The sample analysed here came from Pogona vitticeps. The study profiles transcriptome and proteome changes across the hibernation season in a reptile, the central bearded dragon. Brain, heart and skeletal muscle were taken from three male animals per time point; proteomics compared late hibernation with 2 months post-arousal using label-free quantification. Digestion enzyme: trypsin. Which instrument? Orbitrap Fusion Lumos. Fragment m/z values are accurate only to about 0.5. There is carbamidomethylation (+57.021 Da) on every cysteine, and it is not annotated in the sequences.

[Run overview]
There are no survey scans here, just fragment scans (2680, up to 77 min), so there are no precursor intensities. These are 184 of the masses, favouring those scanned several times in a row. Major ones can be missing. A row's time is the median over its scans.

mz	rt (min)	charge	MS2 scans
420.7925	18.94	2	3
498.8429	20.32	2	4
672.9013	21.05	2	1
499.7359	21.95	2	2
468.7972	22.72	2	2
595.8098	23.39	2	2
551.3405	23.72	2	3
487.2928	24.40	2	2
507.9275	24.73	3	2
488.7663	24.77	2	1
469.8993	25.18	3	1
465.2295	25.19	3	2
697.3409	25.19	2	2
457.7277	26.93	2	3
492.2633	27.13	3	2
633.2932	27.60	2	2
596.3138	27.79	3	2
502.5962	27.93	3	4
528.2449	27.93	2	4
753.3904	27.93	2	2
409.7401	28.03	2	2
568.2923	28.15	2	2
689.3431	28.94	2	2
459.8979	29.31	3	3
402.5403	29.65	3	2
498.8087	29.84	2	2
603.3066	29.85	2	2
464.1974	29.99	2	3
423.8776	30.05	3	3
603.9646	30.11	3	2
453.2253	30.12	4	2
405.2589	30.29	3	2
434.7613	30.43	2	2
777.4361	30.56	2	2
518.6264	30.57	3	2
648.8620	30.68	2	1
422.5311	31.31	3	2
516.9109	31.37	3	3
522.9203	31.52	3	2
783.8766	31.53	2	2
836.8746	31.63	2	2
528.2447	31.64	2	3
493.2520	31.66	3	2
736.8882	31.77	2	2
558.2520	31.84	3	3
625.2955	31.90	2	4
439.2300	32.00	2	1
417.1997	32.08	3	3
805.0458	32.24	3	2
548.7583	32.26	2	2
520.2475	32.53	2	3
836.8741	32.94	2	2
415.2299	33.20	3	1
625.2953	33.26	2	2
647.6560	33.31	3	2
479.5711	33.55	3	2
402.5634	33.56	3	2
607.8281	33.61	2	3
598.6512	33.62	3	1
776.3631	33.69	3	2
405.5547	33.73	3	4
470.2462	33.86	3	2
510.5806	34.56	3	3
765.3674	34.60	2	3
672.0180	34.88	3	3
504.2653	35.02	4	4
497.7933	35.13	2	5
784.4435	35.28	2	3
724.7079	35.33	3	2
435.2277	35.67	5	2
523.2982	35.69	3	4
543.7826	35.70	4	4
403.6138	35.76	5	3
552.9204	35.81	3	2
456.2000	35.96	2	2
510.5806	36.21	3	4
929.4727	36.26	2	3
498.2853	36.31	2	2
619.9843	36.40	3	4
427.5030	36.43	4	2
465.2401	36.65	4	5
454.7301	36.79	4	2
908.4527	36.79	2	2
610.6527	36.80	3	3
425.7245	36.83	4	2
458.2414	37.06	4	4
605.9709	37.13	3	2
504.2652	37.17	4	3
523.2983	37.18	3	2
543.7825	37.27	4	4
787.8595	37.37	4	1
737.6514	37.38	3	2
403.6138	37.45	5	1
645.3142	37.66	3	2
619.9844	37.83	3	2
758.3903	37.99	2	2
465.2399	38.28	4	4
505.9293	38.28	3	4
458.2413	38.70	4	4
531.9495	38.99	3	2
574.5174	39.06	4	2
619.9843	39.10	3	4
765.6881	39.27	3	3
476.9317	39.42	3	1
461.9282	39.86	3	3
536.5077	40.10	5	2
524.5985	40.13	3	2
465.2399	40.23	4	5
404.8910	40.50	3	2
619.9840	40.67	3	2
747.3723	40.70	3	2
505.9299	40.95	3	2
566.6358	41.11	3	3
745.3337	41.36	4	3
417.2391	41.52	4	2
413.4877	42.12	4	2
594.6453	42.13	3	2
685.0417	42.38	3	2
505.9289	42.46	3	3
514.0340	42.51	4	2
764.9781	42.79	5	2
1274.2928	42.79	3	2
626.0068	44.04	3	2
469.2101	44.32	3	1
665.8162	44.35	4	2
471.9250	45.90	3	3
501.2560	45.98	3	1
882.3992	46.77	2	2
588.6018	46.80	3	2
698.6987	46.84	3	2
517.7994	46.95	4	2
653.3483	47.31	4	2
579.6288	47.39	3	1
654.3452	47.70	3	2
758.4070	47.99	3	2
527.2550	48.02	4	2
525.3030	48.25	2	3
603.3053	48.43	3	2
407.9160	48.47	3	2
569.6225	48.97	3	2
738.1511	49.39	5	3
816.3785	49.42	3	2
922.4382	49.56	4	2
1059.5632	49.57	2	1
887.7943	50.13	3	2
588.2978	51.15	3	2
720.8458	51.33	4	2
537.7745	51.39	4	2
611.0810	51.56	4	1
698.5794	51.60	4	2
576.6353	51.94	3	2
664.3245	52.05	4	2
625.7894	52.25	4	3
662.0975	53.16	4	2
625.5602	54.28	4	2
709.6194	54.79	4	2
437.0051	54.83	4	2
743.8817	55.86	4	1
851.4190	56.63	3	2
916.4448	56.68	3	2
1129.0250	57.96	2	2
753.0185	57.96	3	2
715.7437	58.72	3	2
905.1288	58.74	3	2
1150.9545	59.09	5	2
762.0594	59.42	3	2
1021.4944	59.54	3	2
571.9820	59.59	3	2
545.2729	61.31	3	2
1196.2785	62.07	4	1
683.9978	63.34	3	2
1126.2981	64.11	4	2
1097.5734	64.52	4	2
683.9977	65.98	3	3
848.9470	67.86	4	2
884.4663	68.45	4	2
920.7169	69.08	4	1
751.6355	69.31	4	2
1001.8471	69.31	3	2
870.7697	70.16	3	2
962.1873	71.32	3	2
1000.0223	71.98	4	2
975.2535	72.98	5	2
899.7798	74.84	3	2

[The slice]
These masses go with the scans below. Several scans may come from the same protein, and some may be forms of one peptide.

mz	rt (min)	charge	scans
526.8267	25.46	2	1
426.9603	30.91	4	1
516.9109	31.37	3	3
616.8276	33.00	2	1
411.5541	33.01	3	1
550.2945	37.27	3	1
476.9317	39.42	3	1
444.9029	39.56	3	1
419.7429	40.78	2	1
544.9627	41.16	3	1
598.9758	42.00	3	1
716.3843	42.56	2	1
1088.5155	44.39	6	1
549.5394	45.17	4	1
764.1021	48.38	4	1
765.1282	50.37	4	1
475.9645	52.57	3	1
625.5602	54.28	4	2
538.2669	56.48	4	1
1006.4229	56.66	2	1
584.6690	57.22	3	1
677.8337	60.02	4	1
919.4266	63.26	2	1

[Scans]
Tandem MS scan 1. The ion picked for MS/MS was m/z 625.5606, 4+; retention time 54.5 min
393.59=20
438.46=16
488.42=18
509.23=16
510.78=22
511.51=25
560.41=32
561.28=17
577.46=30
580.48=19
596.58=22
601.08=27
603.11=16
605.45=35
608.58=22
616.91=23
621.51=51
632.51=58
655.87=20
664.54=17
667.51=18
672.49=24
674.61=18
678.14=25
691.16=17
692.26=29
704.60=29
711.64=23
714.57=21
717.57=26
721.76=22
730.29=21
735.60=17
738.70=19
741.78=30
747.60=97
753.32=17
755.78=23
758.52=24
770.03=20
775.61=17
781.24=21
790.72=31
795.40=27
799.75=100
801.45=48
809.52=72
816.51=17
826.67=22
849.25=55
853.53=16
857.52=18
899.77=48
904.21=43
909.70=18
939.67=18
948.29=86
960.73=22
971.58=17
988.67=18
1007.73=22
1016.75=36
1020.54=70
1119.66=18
Peak labels: 509.23 y5 | 580.48 y6 | 605.45 b5 | 632.51 y18^3+ | 655.87 y12^2+ | 799.75 y15^2+ | 849.25 y16^2+ | 899.77 y17^2+ | 904.21 b16^2+ | 948.29 y18^2+ | 960.73 b17^2+ | 1016.75 y19^2+
Proposed peptides:
#1 VCHAHPTVSEAFREANLAASFGK | 0.99

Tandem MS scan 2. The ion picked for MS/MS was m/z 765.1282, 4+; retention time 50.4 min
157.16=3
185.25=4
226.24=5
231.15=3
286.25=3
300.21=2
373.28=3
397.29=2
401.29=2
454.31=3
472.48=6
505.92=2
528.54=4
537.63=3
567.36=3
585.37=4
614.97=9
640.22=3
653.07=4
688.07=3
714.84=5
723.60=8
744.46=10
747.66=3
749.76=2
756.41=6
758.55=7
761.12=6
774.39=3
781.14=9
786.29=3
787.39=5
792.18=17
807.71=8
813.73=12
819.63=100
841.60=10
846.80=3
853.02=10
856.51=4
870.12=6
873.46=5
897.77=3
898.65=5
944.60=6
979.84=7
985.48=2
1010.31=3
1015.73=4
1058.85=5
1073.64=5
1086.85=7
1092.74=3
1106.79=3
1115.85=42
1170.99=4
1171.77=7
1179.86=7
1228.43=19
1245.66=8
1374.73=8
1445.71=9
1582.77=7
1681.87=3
Peak labels: 185.25 b2 | 286.25 b3 | 373.28 y3 | 397.29 b4-18 | 454.31 y4-18 | 585.37 b6-18 | 688.07 y12^2+ | 723.60 y13^2+ | 744.46 y21^3+ | 758.55 y7 | 781.14 y22-18^3+ or y22-17^3+ | 792.18 y14^2+ | 841.60 y15^2+ | 853.02 y24^3+ | 944.60 y8 | 1058.85 y19^2+ | 1073.64 y9 | 1115.85 y21^2+ | 1179.86 y22^2+ | 1228.43 y23^2+ | 1374.73 y12 | 1445.71 y13 | 1582.77 y14 | 1681.87 y15
Proposed peptides:
#1 IATESTPQGGSAYIVHAEGDEWGTKVTPR | 0.99

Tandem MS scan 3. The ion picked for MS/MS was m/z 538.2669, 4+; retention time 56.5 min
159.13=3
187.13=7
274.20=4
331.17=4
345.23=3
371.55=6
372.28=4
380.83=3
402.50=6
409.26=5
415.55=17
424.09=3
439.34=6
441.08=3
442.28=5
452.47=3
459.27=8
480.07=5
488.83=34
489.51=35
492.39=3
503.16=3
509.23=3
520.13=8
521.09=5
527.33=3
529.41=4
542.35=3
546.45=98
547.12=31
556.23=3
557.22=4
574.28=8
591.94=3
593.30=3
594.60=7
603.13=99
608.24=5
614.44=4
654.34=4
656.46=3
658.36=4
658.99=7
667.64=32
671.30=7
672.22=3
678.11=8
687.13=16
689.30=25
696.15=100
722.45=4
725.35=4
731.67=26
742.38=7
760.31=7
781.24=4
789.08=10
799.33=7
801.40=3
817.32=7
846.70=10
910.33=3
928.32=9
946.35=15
Peak labels: 274.20 b3 | 415.55 y7^2+ | 488.83 y8^2+ | 546.45 y9^2+ | 556.23 b6-18 | 557.22 b6-17 | 574.28 b6 | 603.13 y10^2+ | 667.64 y11^2+ | 671.30 b7-18 | 687.13 y12-18^2+ | 689.30 b7 | 696.15 y12^2+ | 731.67 y13^2+ | 760.31 b8 | 789.08 y14^2+ | 799.33 b9-18 | 817.32 b9 | 846.70 y15^2+ or b17^2+ | 928.32 b10-18 | 946.35 b10
Proposed peptides:
#1 SGEGQDDAGELDFSGLLKRR | 0.99

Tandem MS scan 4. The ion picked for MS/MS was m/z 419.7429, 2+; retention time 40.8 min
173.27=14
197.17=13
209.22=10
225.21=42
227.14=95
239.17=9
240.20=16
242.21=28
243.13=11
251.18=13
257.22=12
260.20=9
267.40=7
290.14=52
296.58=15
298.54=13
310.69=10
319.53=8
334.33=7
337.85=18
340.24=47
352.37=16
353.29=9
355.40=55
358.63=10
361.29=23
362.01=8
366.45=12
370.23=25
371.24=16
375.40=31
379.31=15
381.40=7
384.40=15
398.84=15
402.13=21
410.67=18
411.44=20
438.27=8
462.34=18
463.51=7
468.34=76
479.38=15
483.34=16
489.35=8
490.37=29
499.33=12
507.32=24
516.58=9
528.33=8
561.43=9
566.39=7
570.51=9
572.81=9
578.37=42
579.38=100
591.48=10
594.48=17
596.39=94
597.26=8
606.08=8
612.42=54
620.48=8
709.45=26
Peak labels: 209.22 b2-18 | 227.14 b2 | 340.24 b3 | 355.40 y7^2+ | 402.13 y4 | 410.67 prec-18^2+ | 499.33 y5 | 612.42 y6 | 709.45 y7
Proposed peptides:
#1 EPLPGLGR | 0.85
#2 anything else | 0.15

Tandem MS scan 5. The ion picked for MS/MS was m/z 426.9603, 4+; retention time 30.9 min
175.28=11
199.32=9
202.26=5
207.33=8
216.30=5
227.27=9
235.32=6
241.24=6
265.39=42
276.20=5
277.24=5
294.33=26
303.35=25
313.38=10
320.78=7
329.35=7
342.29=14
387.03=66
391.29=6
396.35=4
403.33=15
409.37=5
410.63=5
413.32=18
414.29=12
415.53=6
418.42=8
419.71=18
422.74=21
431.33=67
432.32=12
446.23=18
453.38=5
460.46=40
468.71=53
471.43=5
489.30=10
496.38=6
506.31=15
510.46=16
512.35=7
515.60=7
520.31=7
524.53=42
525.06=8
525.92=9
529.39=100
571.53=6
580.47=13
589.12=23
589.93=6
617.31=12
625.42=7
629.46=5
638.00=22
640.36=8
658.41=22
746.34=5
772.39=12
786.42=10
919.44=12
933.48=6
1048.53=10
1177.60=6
Peak labels: 175.28 y1 | 216.30 b3^2+ | 265.39 y4^2+ | 276.20 b2-18 | 277.24 b2-17 | 294.33 b2 | 303.35 y2 | 329.35 b5^2+ | 387.03 b6^2+ | 403.33 a3 | 413.32 b3-18 | 422.74 prec-18^4+ | 431.33 b3 | 432.32 y3 | 460.46 b7^2+ | 512.35 y4-17 | 524.53 b8^2+ | 525.06 y8^2+ | 529.39 y4 | 580.47 y9-18^2+ or b9-17^2+ | 589.12 b9^2+ or y9^2+ | 638.00 y10^2+ | 640.36 b5-17 or y5-18 | 658.41 y5 | 772.39 b6 | 786.42 y6 | 919.44 b7 | 933.48 y7 | 1048.53 y8 | 1177.60 y9
Proposed peptides:
#1 RHHPEDFQEPEKR | 0.99

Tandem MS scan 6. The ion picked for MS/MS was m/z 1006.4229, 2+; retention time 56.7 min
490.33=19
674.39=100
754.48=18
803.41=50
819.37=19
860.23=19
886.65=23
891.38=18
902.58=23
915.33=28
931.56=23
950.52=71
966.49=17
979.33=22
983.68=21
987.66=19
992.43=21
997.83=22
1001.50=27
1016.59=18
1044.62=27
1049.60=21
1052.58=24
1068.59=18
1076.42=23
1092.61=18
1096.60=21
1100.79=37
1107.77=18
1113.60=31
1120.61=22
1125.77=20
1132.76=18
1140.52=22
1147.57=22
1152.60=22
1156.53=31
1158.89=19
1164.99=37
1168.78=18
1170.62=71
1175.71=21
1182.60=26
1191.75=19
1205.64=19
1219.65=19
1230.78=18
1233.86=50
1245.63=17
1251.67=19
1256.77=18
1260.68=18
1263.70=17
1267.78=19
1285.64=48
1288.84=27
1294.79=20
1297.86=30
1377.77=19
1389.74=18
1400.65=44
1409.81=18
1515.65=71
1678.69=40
Peak labels: 490.33 y4 | 674.39 y6 | 803.41 y7 | 950.52 y8 | 1113.60 y9 | 1152.60 y10-18 | 1170.62 y10 | 1285.64 y11 | 1400.65 y12 | 1515.65 y13 | 1678.69 y14
Proposed peptides:
#1 IGYYDDDGYFEPSPSMR | 0.99

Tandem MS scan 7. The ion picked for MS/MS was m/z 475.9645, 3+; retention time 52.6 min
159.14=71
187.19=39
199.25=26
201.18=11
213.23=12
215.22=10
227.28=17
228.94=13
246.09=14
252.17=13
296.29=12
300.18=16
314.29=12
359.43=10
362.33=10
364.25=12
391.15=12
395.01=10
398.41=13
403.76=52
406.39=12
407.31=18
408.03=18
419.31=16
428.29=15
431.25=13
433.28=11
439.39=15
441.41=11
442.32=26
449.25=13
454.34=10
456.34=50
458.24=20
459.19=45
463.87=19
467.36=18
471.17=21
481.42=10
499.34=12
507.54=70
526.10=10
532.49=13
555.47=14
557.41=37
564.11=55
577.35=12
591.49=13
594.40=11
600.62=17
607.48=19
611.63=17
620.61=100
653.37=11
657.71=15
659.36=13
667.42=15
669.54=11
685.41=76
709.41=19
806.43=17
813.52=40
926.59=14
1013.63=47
Peak labels: 159.14 a2 | 187.19 b2 | 246.09 y2 | 300.18 b3 | 362.33 b7-18^2+ | 407.31 y7^2+ | 456.34 y4 | 463.87 y8^2+ | 507.54 y9^2+ | 557.41 y5 | 564.11 y10^2+ | 620.61 y11^2+ | 685.41 y6 | 813.52 y7 | 926.59 y8 | 1013.63 y9
Proposed peptides:
#1 SVLISLKQTPLAR | 0.99

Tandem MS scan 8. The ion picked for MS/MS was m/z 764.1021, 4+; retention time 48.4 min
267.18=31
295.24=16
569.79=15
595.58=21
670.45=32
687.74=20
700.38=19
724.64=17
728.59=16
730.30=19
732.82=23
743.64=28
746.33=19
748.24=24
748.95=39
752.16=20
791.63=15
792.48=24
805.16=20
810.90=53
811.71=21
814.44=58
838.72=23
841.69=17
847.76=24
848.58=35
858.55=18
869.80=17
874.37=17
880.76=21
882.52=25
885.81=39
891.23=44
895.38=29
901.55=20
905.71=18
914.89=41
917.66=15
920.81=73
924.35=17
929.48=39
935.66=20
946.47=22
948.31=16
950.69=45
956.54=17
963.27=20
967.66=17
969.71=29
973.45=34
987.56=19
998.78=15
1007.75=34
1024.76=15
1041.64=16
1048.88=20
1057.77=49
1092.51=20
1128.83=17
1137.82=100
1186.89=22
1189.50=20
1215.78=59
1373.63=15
Peak labels: 267.18 a2 | 295.24 b2 | 700.38 y5 | 810.90 y21^3+ | 814.44 y7 | 885.81 y15^2+ | 920.81 y24^3+ | 929.48 y8 | 950.69 y16^2+ | 969.71 y25^3+ | 1057.77 y18^2+ | 1092.51 y9 | 1137.82 y19^2+ | 1189.50 y10 | 1215.78 y21^2+ | 1373.63 y12
Proposed peptides:
#1 M(+15.99)FSNQGVCTLEIRKPSPYDGGTYTCR | 0.99

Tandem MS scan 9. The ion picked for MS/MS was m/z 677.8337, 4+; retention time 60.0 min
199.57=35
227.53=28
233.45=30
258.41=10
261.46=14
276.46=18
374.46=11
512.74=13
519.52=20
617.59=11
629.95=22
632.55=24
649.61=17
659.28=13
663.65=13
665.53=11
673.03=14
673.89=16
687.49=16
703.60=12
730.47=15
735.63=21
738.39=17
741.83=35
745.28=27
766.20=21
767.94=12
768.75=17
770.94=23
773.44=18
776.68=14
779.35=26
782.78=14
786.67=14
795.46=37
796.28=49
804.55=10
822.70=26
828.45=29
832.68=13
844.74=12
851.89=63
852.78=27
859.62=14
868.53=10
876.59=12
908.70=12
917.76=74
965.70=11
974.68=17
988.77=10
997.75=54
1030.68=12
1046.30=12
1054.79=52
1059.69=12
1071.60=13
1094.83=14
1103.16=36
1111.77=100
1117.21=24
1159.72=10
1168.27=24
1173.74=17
Peak labels: 199.57 a2 | 227.53 b2 | 258.41 y2-18 | 276.46 y2 | 374.46 b3 | 519.52 y5 | 629.95 y11^2+ | 632.55 y6 | 741.83 y19^3+ | 745.28 y13^2+ | 795.46 y14^2+ | 828.45 y21^3+ | 851.89 y15^2+ | 868.53 y8 | 917.76 y16^2+ | 988.77 b8-18 or y17-18^2+ | 997.75 y17^2+ | 1054.79 y18^2+ | 1111.77 y19^2+ | 1168.27 y20^2+
Proposed peptides:
#1 ILFINNCMLTDDARYHVIAGDEK | 0.99

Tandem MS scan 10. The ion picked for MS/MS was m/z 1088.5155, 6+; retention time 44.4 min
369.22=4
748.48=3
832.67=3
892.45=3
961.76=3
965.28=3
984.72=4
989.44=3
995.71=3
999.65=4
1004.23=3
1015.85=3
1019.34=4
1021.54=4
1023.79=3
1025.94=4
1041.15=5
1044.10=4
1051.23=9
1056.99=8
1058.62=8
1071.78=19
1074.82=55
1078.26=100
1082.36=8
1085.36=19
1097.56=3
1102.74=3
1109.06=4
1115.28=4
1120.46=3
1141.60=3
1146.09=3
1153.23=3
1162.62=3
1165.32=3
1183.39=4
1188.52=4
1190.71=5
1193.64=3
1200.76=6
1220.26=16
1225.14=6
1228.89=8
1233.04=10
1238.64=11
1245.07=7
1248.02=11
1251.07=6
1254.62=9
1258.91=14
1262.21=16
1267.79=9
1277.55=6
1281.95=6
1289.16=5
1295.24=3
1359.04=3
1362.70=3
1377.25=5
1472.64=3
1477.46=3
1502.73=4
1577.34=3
Peak labels: -
Proposed peptides: unknown

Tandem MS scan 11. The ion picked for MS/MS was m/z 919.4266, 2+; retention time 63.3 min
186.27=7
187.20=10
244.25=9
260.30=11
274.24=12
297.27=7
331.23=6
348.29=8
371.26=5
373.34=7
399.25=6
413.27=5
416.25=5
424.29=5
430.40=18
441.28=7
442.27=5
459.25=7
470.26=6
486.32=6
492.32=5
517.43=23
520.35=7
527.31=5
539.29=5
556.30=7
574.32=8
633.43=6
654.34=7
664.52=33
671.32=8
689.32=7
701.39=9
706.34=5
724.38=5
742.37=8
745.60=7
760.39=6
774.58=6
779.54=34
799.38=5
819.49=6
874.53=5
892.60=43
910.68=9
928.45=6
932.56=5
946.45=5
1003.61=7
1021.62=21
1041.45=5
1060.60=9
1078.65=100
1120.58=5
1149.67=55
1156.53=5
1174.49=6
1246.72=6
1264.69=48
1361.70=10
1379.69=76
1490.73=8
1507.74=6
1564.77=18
Compared with scan 3, the neutral mass is about 312.20 Da lighter. Shared peaks include that scan's b3, b6, b7, b8 and b10.
Peak labels: 260.30 y2 | 274.24 b3 | 331.23 b4 | 373.34 y3 | 413.27 y4-17 | 430.40 y4 | 441.28 b5-18 | 459.25 b5 | 517.43 y5 | 556.30 b6-18 | 574.32 b6 | 664.52 y6 | 671.32 b7-18 | 689.32 b7 | 742.37 b8-18 | 760.39 b8 | 779.54 y7 | 799.38 b9-18 | 874.53 y8-18 | 892.60 y8 | 910.68 prec-18^2+ | 928.45 b10-18 | 946.45 b10 | 1003.61 y9-18 | 1021.62 y9 | 1041.45 b11-18 | 1060.60 y10-18 | 1078.65 y10 | 1149.67 y11 | 1156.53 b12-18 | 1174.49 b12 | 1246.72 y12-18 | 1264.69 y12 | 1361.70 y13-18 | 1379.69 y13 | 1490.73 y14-17 | 1507.74 y14 | 1564.77 y15
Proposed peptides:
#1 SGEGQDDAGELDFSGLLK | 0.99

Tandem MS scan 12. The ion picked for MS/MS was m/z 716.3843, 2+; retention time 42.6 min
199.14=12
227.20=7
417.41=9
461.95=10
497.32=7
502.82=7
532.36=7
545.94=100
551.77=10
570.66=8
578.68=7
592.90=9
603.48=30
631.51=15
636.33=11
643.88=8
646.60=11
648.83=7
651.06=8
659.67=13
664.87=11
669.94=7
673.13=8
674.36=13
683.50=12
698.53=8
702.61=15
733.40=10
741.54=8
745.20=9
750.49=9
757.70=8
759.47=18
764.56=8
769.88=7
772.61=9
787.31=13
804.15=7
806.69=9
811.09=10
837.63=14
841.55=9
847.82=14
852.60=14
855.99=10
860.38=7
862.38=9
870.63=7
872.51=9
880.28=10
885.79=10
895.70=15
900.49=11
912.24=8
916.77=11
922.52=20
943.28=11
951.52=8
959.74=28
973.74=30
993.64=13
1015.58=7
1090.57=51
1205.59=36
Peak labels: 199.14 a2 | 227.20 b2 | 417.41 y4 | 461.95 y8^2+ | 497.32 y9^2+ | 532.36 y5 | 545.94 y10^2+ | 603.48 y11^2+ | 631.51 y6 | 651.06 y12-18^2+ | 759.47 y7 | 872.51 a8 | 900.49 b8 | 922.52 y8 | 993.64 y9 | 1015.58 b9 | 1090.57 y10 | 1205.59 y11
Proposed peptides:
#1 ILDPAYQVDKGGR | 0.99

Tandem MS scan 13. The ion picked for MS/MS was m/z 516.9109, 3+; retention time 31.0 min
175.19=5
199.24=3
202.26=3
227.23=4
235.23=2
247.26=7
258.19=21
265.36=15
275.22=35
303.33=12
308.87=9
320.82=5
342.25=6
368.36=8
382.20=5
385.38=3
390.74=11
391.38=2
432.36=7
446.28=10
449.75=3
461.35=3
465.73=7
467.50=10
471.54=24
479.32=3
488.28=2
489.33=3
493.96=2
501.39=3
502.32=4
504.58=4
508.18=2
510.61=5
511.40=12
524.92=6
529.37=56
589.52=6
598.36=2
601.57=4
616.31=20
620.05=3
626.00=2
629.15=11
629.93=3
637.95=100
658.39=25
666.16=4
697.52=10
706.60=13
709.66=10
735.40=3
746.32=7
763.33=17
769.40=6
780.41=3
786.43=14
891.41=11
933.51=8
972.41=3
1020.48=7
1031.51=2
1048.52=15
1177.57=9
Against scan 5, this peptide measures about 156.10 Da lighter. The peaks in common include that scan's y4^2+, y5, y6, y7, y8, y8^2+, y9 and y10^2+. Shifted by that mass, divided by the ion's charge: that scan's b3 to 275.22 (b2 here), b6 to 616.31 (b5 here), b6^2+ to 308.87 (b5^2+ here), b7 to 763.33 (b6 here), b7^2+ to 382.20 (b6^2+ here).
Peak labels: 175.19 y1 | 247.26 a2 | 265.36 y4^2+ | 275.22 b2 | 303.33 y2 | 308.87 b5^2+ | 382.20 b6^2+ | 432.36 y3 | 446.28 b7^2+ | 467.50 y7^2+ | 471.54 y11^3+ | 501.39 b4 | 524.92 y8^2+ | 529.37 y4 | 589.52 y9^2+ | 598.36 b5-18 | 616.31 b5 | 637.95 y10^2+ | 658.39 y5 | 697.52 y11-18^2+ | 706.60 y11^2+ | 763.33 b6 | 769.40 y6-17 | 786.43 y6 | 891.41 b7 | 933.51 y7 | 1020.48 b8 | 1031.51 y8-17 | 1048.52 y8 | 1177.57 y9
Proposed peptides:
#1 HHPEDFQEPEKR | 0.99

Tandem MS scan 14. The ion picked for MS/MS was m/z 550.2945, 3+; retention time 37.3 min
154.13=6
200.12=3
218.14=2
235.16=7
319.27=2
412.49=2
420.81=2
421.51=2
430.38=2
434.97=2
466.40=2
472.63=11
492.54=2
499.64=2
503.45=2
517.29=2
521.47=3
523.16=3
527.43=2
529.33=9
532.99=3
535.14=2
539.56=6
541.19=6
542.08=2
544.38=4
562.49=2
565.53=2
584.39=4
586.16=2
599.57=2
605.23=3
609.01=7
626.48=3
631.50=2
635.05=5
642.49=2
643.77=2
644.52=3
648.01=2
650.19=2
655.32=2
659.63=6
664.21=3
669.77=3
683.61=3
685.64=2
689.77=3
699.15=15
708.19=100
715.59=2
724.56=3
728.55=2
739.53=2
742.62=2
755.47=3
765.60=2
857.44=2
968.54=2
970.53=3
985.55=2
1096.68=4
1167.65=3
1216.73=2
Peak labels: 235.16 b2 | 472.63 y14^3+ | 565.53 y11^2+ | 609.01 y12^2+ | 659.63 y13^2+ | 699.15 y14-18^2+ | 708.19 y14^2+ | 755.47 y7-18 | 1216.73 y12
Proposed peptides:
#1 SM(+15.99)PTSGAIDRVAKATK | 0.90

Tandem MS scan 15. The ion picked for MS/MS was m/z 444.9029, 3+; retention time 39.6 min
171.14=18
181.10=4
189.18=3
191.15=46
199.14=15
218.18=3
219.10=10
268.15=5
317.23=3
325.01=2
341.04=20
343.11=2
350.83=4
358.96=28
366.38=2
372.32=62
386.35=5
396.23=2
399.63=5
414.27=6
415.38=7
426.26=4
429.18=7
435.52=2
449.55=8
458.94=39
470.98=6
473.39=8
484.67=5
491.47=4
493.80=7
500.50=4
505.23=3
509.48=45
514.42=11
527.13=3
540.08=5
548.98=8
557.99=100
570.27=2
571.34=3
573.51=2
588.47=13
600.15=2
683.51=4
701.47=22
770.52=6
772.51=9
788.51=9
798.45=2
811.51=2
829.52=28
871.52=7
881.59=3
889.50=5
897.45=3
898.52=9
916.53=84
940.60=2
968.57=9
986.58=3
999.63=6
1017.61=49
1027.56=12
Peak labels: 191.15 a2 | 218.18 y2 | 219.10 b2 | 317.23 y3 | 372.32 y11^3+ | 415.38 y8^2+ | 458.94 y9^2+ | 473.39 y4 | 509.48 y10^2+ | 548.98 y11-18^2+ | 557.99 y11^2+ | 571.34 y5-17 | 588.47 y5 | 701.47 y6 | 772.51 y7 | 811.51 y8-18 | 829.52 y8 | 898.52 y9-18 | 916.53 y9 | 1017.61 y10
Proposed peptides:
#1 SMPTSGAIDRVAK | 0.99

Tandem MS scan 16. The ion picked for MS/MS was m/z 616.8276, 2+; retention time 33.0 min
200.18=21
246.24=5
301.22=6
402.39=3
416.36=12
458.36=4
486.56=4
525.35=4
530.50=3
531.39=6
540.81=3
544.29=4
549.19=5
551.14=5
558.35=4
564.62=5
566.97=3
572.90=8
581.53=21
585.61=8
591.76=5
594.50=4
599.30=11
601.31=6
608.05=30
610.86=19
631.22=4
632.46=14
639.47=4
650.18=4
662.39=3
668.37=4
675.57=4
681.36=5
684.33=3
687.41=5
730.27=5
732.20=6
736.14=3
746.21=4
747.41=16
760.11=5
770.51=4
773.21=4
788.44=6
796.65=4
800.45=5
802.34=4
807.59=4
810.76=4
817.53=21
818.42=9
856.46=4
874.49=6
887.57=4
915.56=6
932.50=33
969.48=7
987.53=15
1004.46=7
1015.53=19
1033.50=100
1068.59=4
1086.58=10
Peak labels: 200.18 b2 | 246.24 y2 | 301.22 b3 | 416.36 y4 | 458.36 a5 | 531.39 y5 | 581.53 y11^2+ | 601.31 b6 | 608.05 prec-18^2+ | 632.46 y6 | 684.33 b7-18 | 747.41 y7 | 817.53 b8 | 818.42 y8 | 856.46 b9-18 | 874.49 b9 | 915.56 y9-17 | 932.50 y9 | 969.48 b10-18 | 987.53 b10 | 1015.53 y10-18 | 1033.50 y10 | 1068.59 b11-18 | 1086.58 b11
Proposed peptides:
#1 AKTNADTDGLVK | 0.99

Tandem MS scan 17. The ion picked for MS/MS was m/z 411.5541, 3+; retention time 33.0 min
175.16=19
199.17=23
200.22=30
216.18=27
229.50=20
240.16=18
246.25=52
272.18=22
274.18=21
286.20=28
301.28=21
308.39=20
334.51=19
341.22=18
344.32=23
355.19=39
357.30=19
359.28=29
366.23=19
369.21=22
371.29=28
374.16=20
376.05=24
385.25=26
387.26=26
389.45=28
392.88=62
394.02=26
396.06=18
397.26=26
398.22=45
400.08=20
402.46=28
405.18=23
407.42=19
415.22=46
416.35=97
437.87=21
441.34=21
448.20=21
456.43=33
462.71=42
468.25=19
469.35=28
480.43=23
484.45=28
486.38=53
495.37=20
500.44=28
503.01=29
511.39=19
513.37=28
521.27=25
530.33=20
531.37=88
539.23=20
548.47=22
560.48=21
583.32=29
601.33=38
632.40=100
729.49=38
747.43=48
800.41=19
Same neutral mass as scan 16, in a different charge state and at about the same time. The peaks in common include that scan's b2, b6, y2, y4, y5, y6 and y7.
Peak labels: 200.22 b2 | 246.25 y2 | 301.28 b3 or b6^2+ | 359.28 y3 | 374.16 y7^2+ | 397.26 b4-18 | 398.22 b4-17 or y4-18 | 415.22 b4 | 416.35 y4 | 437.87 b9^2+ | 468.25 b5-18 | 486.38 b5 | 513.37 y5-18 | 531.37 y5 | 583.32 b6-18 | 601.33 b6 | 632.40 y6 | 747.43 y7
Proposed peptides:
#1 AKTNADTDGLVK | 0.99

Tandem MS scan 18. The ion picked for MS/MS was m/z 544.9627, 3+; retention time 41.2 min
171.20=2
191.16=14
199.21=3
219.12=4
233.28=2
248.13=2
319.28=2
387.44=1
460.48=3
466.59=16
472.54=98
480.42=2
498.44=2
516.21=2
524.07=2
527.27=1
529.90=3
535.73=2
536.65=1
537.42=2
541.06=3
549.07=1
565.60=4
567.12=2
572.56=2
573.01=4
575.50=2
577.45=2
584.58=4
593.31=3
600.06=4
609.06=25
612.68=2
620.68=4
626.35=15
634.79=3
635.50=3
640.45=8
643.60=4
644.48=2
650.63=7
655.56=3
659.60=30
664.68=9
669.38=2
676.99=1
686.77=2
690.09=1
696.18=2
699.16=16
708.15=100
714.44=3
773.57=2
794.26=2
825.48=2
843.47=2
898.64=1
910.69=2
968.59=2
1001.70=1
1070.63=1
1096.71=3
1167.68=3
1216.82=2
Against scan 14, the neutral mass is about 16.00 Da lighter. Recurring here: scan 14's y11^2+, y12^2+, y13^2+, y14^2+ and y14^3+. Moved by the same mass: that scan's b2 to 219.12.
Peak labels: 191.16 a2 | 219.12 b2 | 466.59 y14-18^3+ | 472.54 y14^3+ | 565.60 y11^2+ | 609.06 y12^2+ | 659.60 y13^2+ | 699.16 y14-18^2+ | 708.15 y14^2+
Proposed peptides:
#1 SMPTSGAIDRVAKATK | 0.99

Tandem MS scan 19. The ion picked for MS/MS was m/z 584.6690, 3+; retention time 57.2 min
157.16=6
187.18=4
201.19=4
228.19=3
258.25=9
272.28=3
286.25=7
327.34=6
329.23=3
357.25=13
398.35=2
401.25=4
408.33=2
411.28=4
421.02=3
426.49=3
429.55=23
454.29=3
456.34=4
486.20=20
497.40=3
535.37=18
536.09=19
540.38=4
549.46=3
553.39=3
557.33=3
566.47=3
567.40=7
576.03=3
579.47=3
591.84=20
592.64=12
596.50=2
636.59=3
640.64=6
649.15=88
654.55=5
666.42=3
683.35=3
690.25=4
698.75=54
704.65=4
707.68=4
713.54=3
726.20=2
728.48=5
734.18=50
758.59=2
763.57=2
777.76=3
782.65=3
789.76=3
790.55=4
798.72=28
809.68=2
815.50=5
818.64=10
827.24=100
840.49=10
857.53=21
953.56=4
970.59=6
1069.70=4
Peak labels: 258.25 a3 | 272.28 y2 | 286.25 b3 | 357.25 b4 | 411.28 y3-17 | 429.55 y7^2+ | 456.34 b5 | 486.20 y8^2+ | 535.37 y9^2+ | 591.84 y10^2+ | 649.15 y11^2+ | 666.42 b7-17 | 683.35 b7 | 698.75 y12^2+ | 734.18 y13^2+ | 782.65 b8 | 798.72 y14^2+ | 827.24 y15^2+ | 840.49 y7-17 | 857.53 y7 | 970.59 y8 | 1069.70 y9
Proposed peptides:
#1 VGEAVNLVIPFQGRPR | 0.99

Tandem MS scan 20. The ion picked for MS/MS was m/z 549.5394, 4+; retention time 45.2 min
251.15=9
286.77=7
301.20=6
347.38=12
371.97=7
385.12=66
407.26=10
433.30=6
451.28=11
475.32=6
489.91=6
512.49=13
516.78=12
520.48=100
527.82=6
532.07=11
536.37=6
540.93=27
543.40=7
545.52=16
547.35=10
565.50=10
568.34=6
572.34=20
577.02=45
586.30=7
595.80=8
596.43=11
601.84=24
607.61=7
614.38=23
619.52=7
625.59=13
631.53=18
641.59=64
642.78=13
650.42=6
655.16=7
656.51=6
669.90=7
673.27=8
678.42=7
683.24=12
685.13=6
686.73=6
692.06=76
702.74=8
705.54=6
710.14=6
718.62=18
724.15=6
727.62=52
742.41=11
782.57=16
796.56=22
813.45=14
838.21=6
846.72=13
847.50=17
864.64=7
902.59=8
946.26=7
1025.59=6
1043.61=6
Peak labels: 251.15 b2 | 385.12 y9^3+ | 407.26 b7^2+ or y6^2+ | 433.30 b4-18 | 451.28 b4 | 520.48 y8^2+ | 577.02 y9^2+ | 596.43 b5-18 | 614.38 b5 | 641.59 y10^2+ | 692.06 y11^2+ or b12^2+ | 718.62 y12-18^2+ | 727.62 y12^2+ | 742.41 b6 or b13^2+ | 782.57 y13-18^2+ | 796.56 b7-17 or y6-17 | 813.45 y6 or b7 | 1025.59 b9-18 | 1043.61 b9
Proposed peptides:
#1 LHTVYQATELPETHRMLR | 0.99

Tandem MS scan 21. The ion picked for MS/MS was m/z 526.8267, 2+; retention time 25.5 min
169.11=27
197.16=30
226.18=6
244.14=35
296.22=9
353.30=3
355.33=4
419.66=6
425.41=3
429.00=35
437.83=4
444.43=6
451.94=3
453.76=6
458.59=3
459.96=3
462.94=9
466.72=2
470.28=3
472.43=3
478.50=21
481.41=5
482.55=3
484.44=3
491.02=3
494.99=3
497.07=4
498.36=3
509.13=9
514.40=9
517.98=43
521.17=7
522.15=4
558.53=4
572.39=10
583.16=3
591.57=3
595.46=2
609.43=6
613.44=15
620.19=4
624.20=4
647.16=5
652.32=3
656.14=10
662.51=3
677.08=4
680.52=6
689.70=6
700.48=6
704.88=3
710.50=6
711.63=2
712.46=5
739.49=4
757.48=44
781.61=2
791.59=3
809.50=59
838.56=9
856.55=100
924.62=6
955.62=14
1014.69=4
Peak labels: -
Proposed peptides: no peptide assigned

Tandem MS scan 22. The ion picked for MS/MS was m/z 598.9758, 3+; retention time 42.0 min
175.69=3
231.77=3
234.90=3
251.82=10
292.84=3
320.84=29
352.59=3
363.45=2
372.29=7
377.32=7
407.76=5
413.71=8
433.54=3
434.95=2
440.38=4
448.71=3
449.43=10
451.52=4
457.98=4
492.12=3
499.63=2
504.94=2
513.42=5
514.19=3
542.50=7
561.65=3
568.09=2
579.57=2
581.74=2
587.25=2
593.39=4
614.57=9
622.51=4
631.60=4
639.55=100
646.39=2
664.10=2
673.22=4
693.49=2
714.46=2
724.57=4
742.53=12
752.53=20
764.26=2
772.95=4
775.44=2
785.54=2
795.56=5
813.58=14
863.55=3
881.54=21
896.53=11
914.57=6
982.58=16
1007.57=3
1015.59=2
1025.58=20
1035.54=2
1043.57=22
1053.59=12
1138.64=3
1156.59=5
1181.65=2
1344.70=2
Compared with scan 20, the neutral mass is about 400.22 Da lighter. Recurring here: scan 20's b4, b5 and b9.
Peak labels: 451.52 b4 | 457.98 b8^2+ | 492.12 y8^2+ | 542.50 y4 | 614.57 b5 | 622.51 y5-17 | 639.55 y5 | 673.22 y11^2+ | 724.57 b6-18 | 742.53 b6 or b13^2+ | 752.53 y6 | 772.95 y13^2+ | 795.56 b7-18 | 813.58 b7 | 881.54 y7 | 896.53 b8-18 | 914.57 b8 | 982.58 y8 | 1025.58 b9-18 | 1043.57 b9 | 1053.59 y9 | 1156.59 b10 | 1181.65 y10 | 1344.70 y11
Proposed peptides:
#1 LHTVYQATELPETHR | 0.98

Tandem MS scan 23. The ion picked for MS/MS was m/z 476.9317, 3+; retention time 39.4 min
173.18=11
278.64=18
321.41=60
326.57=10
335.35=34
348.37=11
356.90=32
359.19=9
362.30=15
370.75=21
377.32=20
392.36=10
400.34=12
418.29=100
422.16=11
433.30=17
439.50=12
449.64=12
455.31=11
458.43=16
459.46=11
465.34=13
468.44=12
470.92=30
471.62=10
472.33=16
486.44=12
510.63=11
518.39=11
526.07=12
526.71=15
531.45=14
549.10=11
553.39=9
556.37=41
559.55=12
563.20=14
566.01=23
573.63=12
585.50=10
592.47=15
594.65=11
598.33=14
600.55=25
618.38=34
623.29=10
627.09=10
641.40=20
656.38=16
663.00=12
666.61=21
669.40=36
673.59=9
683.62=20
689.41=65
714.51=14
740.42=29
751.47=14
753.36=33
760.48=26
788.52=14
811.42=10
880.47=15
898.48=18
Peak labels: 278.64 b5^2+ | 335.35 b6^2+ | 370.75 b7^2+ | 418.29 y4 | 470.92 prec-18^3+ | 531.45 y5 | 556.37 b5 | 598.33 b12^2+ | 618.38 y6 | 666.61 y13^2+ | 669.40 b6 | 689.41 y7 | 740.42 b7 | 760.48 y8 | 811.42 b8 | 880.47 b9-18 | 898.48 b9
Proposed peptides:
#1 PSRTNLAASIPSSK | 0.99

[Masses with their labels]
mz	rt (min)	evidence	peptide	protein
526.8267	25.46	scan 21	unlabelled	-
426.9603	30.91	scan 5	RHHPEDFQEPEKR	NDUFC2
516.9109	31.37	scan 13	HHPEDFQEPEKR	NDUFC2
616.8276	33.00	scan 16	AKTNADTDGLVK	DLD
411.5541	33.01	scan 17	AKTNADTDGLVK	DLD
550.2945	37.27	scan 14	SM(+15.99)PTSGAIDRVAKATK	PGM1
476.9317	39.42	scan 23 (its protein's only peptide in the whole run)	PSRTNLAASIPSSK	TMEM230 (rests on one peptide)
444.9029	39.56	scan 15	SMPTSGAIDRVAK	PGM1
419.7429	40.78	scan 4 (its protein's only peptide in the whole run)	EPLPGLGR	LENG8 (rests on one peptide)
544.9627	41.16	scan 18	SMPTSGAIDRVAKATK	PGM1
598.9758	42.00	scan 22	LHTVYQATELPETHR	ACADS
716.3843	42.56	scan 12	ILDPAYQVDKGGR	MYBPC1
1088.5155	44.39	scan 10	unlabelled	-
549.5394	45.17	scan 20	LHTVYQATELPETHRMLR	ACADS
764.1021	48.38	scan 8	M(+15.99)FSNQGVCTLEIRKPSPYDGGTYTCR	MYBPC1
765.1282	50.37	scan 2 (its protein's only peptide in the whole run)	IATESTPQGGSAYIVHAEGDEWGTKVTPR	ACSF3 (rests on one peptide)
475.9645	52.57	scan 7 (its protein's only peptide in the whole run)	SVLISLKQTPLAR	CLTB (rests on one peptide)
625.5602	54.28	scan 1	VCHAHPTVSEAFREANLAASFGK	DLD
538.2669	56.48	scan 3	SGEGQDDAGELDFSGLLKRR	MYBPC1
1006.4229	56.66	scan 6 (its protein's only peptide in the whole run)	IGYYDDDGYFEPSPSMR	Vitamin D3 hydroxylase-associated protein-like (A0ABM5G7Q6) (rests on one peptide)
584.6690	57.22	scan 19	VGEAVNLVIPFQGRPR	MYBPC1
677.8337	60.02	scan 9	ILFINNCMLTDDARYHVIAGDEK	MYBPC1
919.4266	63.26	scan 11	SGEGQDDAGELDFSGLLK	MYBPC1

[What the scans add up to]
- Scans 1, 16 and 17: 2 peptides of Dihydrolipoyl dehydrogenase (DLD, A0A6J0SFW3). These scans cover residues 428-439 and 482-504 of its 508 residues.
- Scans 3, 8, 9, 11, 12 and 19: 6 peptides of Myosin-binding protein C, slow-type isoform X1 (MYBPC1, A0A6J0U5T7). These scans cover residues 228-247, 307-319, 358-380, 925-940 and 1167-1192 of its 1243 residues.
- Scans 5 and 13: 2 peptides of NADH dehydrogenase [ubiquinone] 1 subunit C2 (NDUFC2, A0A6J0V4Y8). These scans cover residues 88-100 of its 113 residues.
- Scans 14, 15 and 18: 2 peptides of Phosphoglucomutase-1 isoform X2 (PGM1, A0A6J0URR4). These scans cover residues 338-353 of its 566 residues.
- Scans 20 and 22: 2 peptides of short-chain acyl-CoA dehydrogenase (ACADS, A0ABM5F260). These scans cover residues 42-59 of its 429 residues.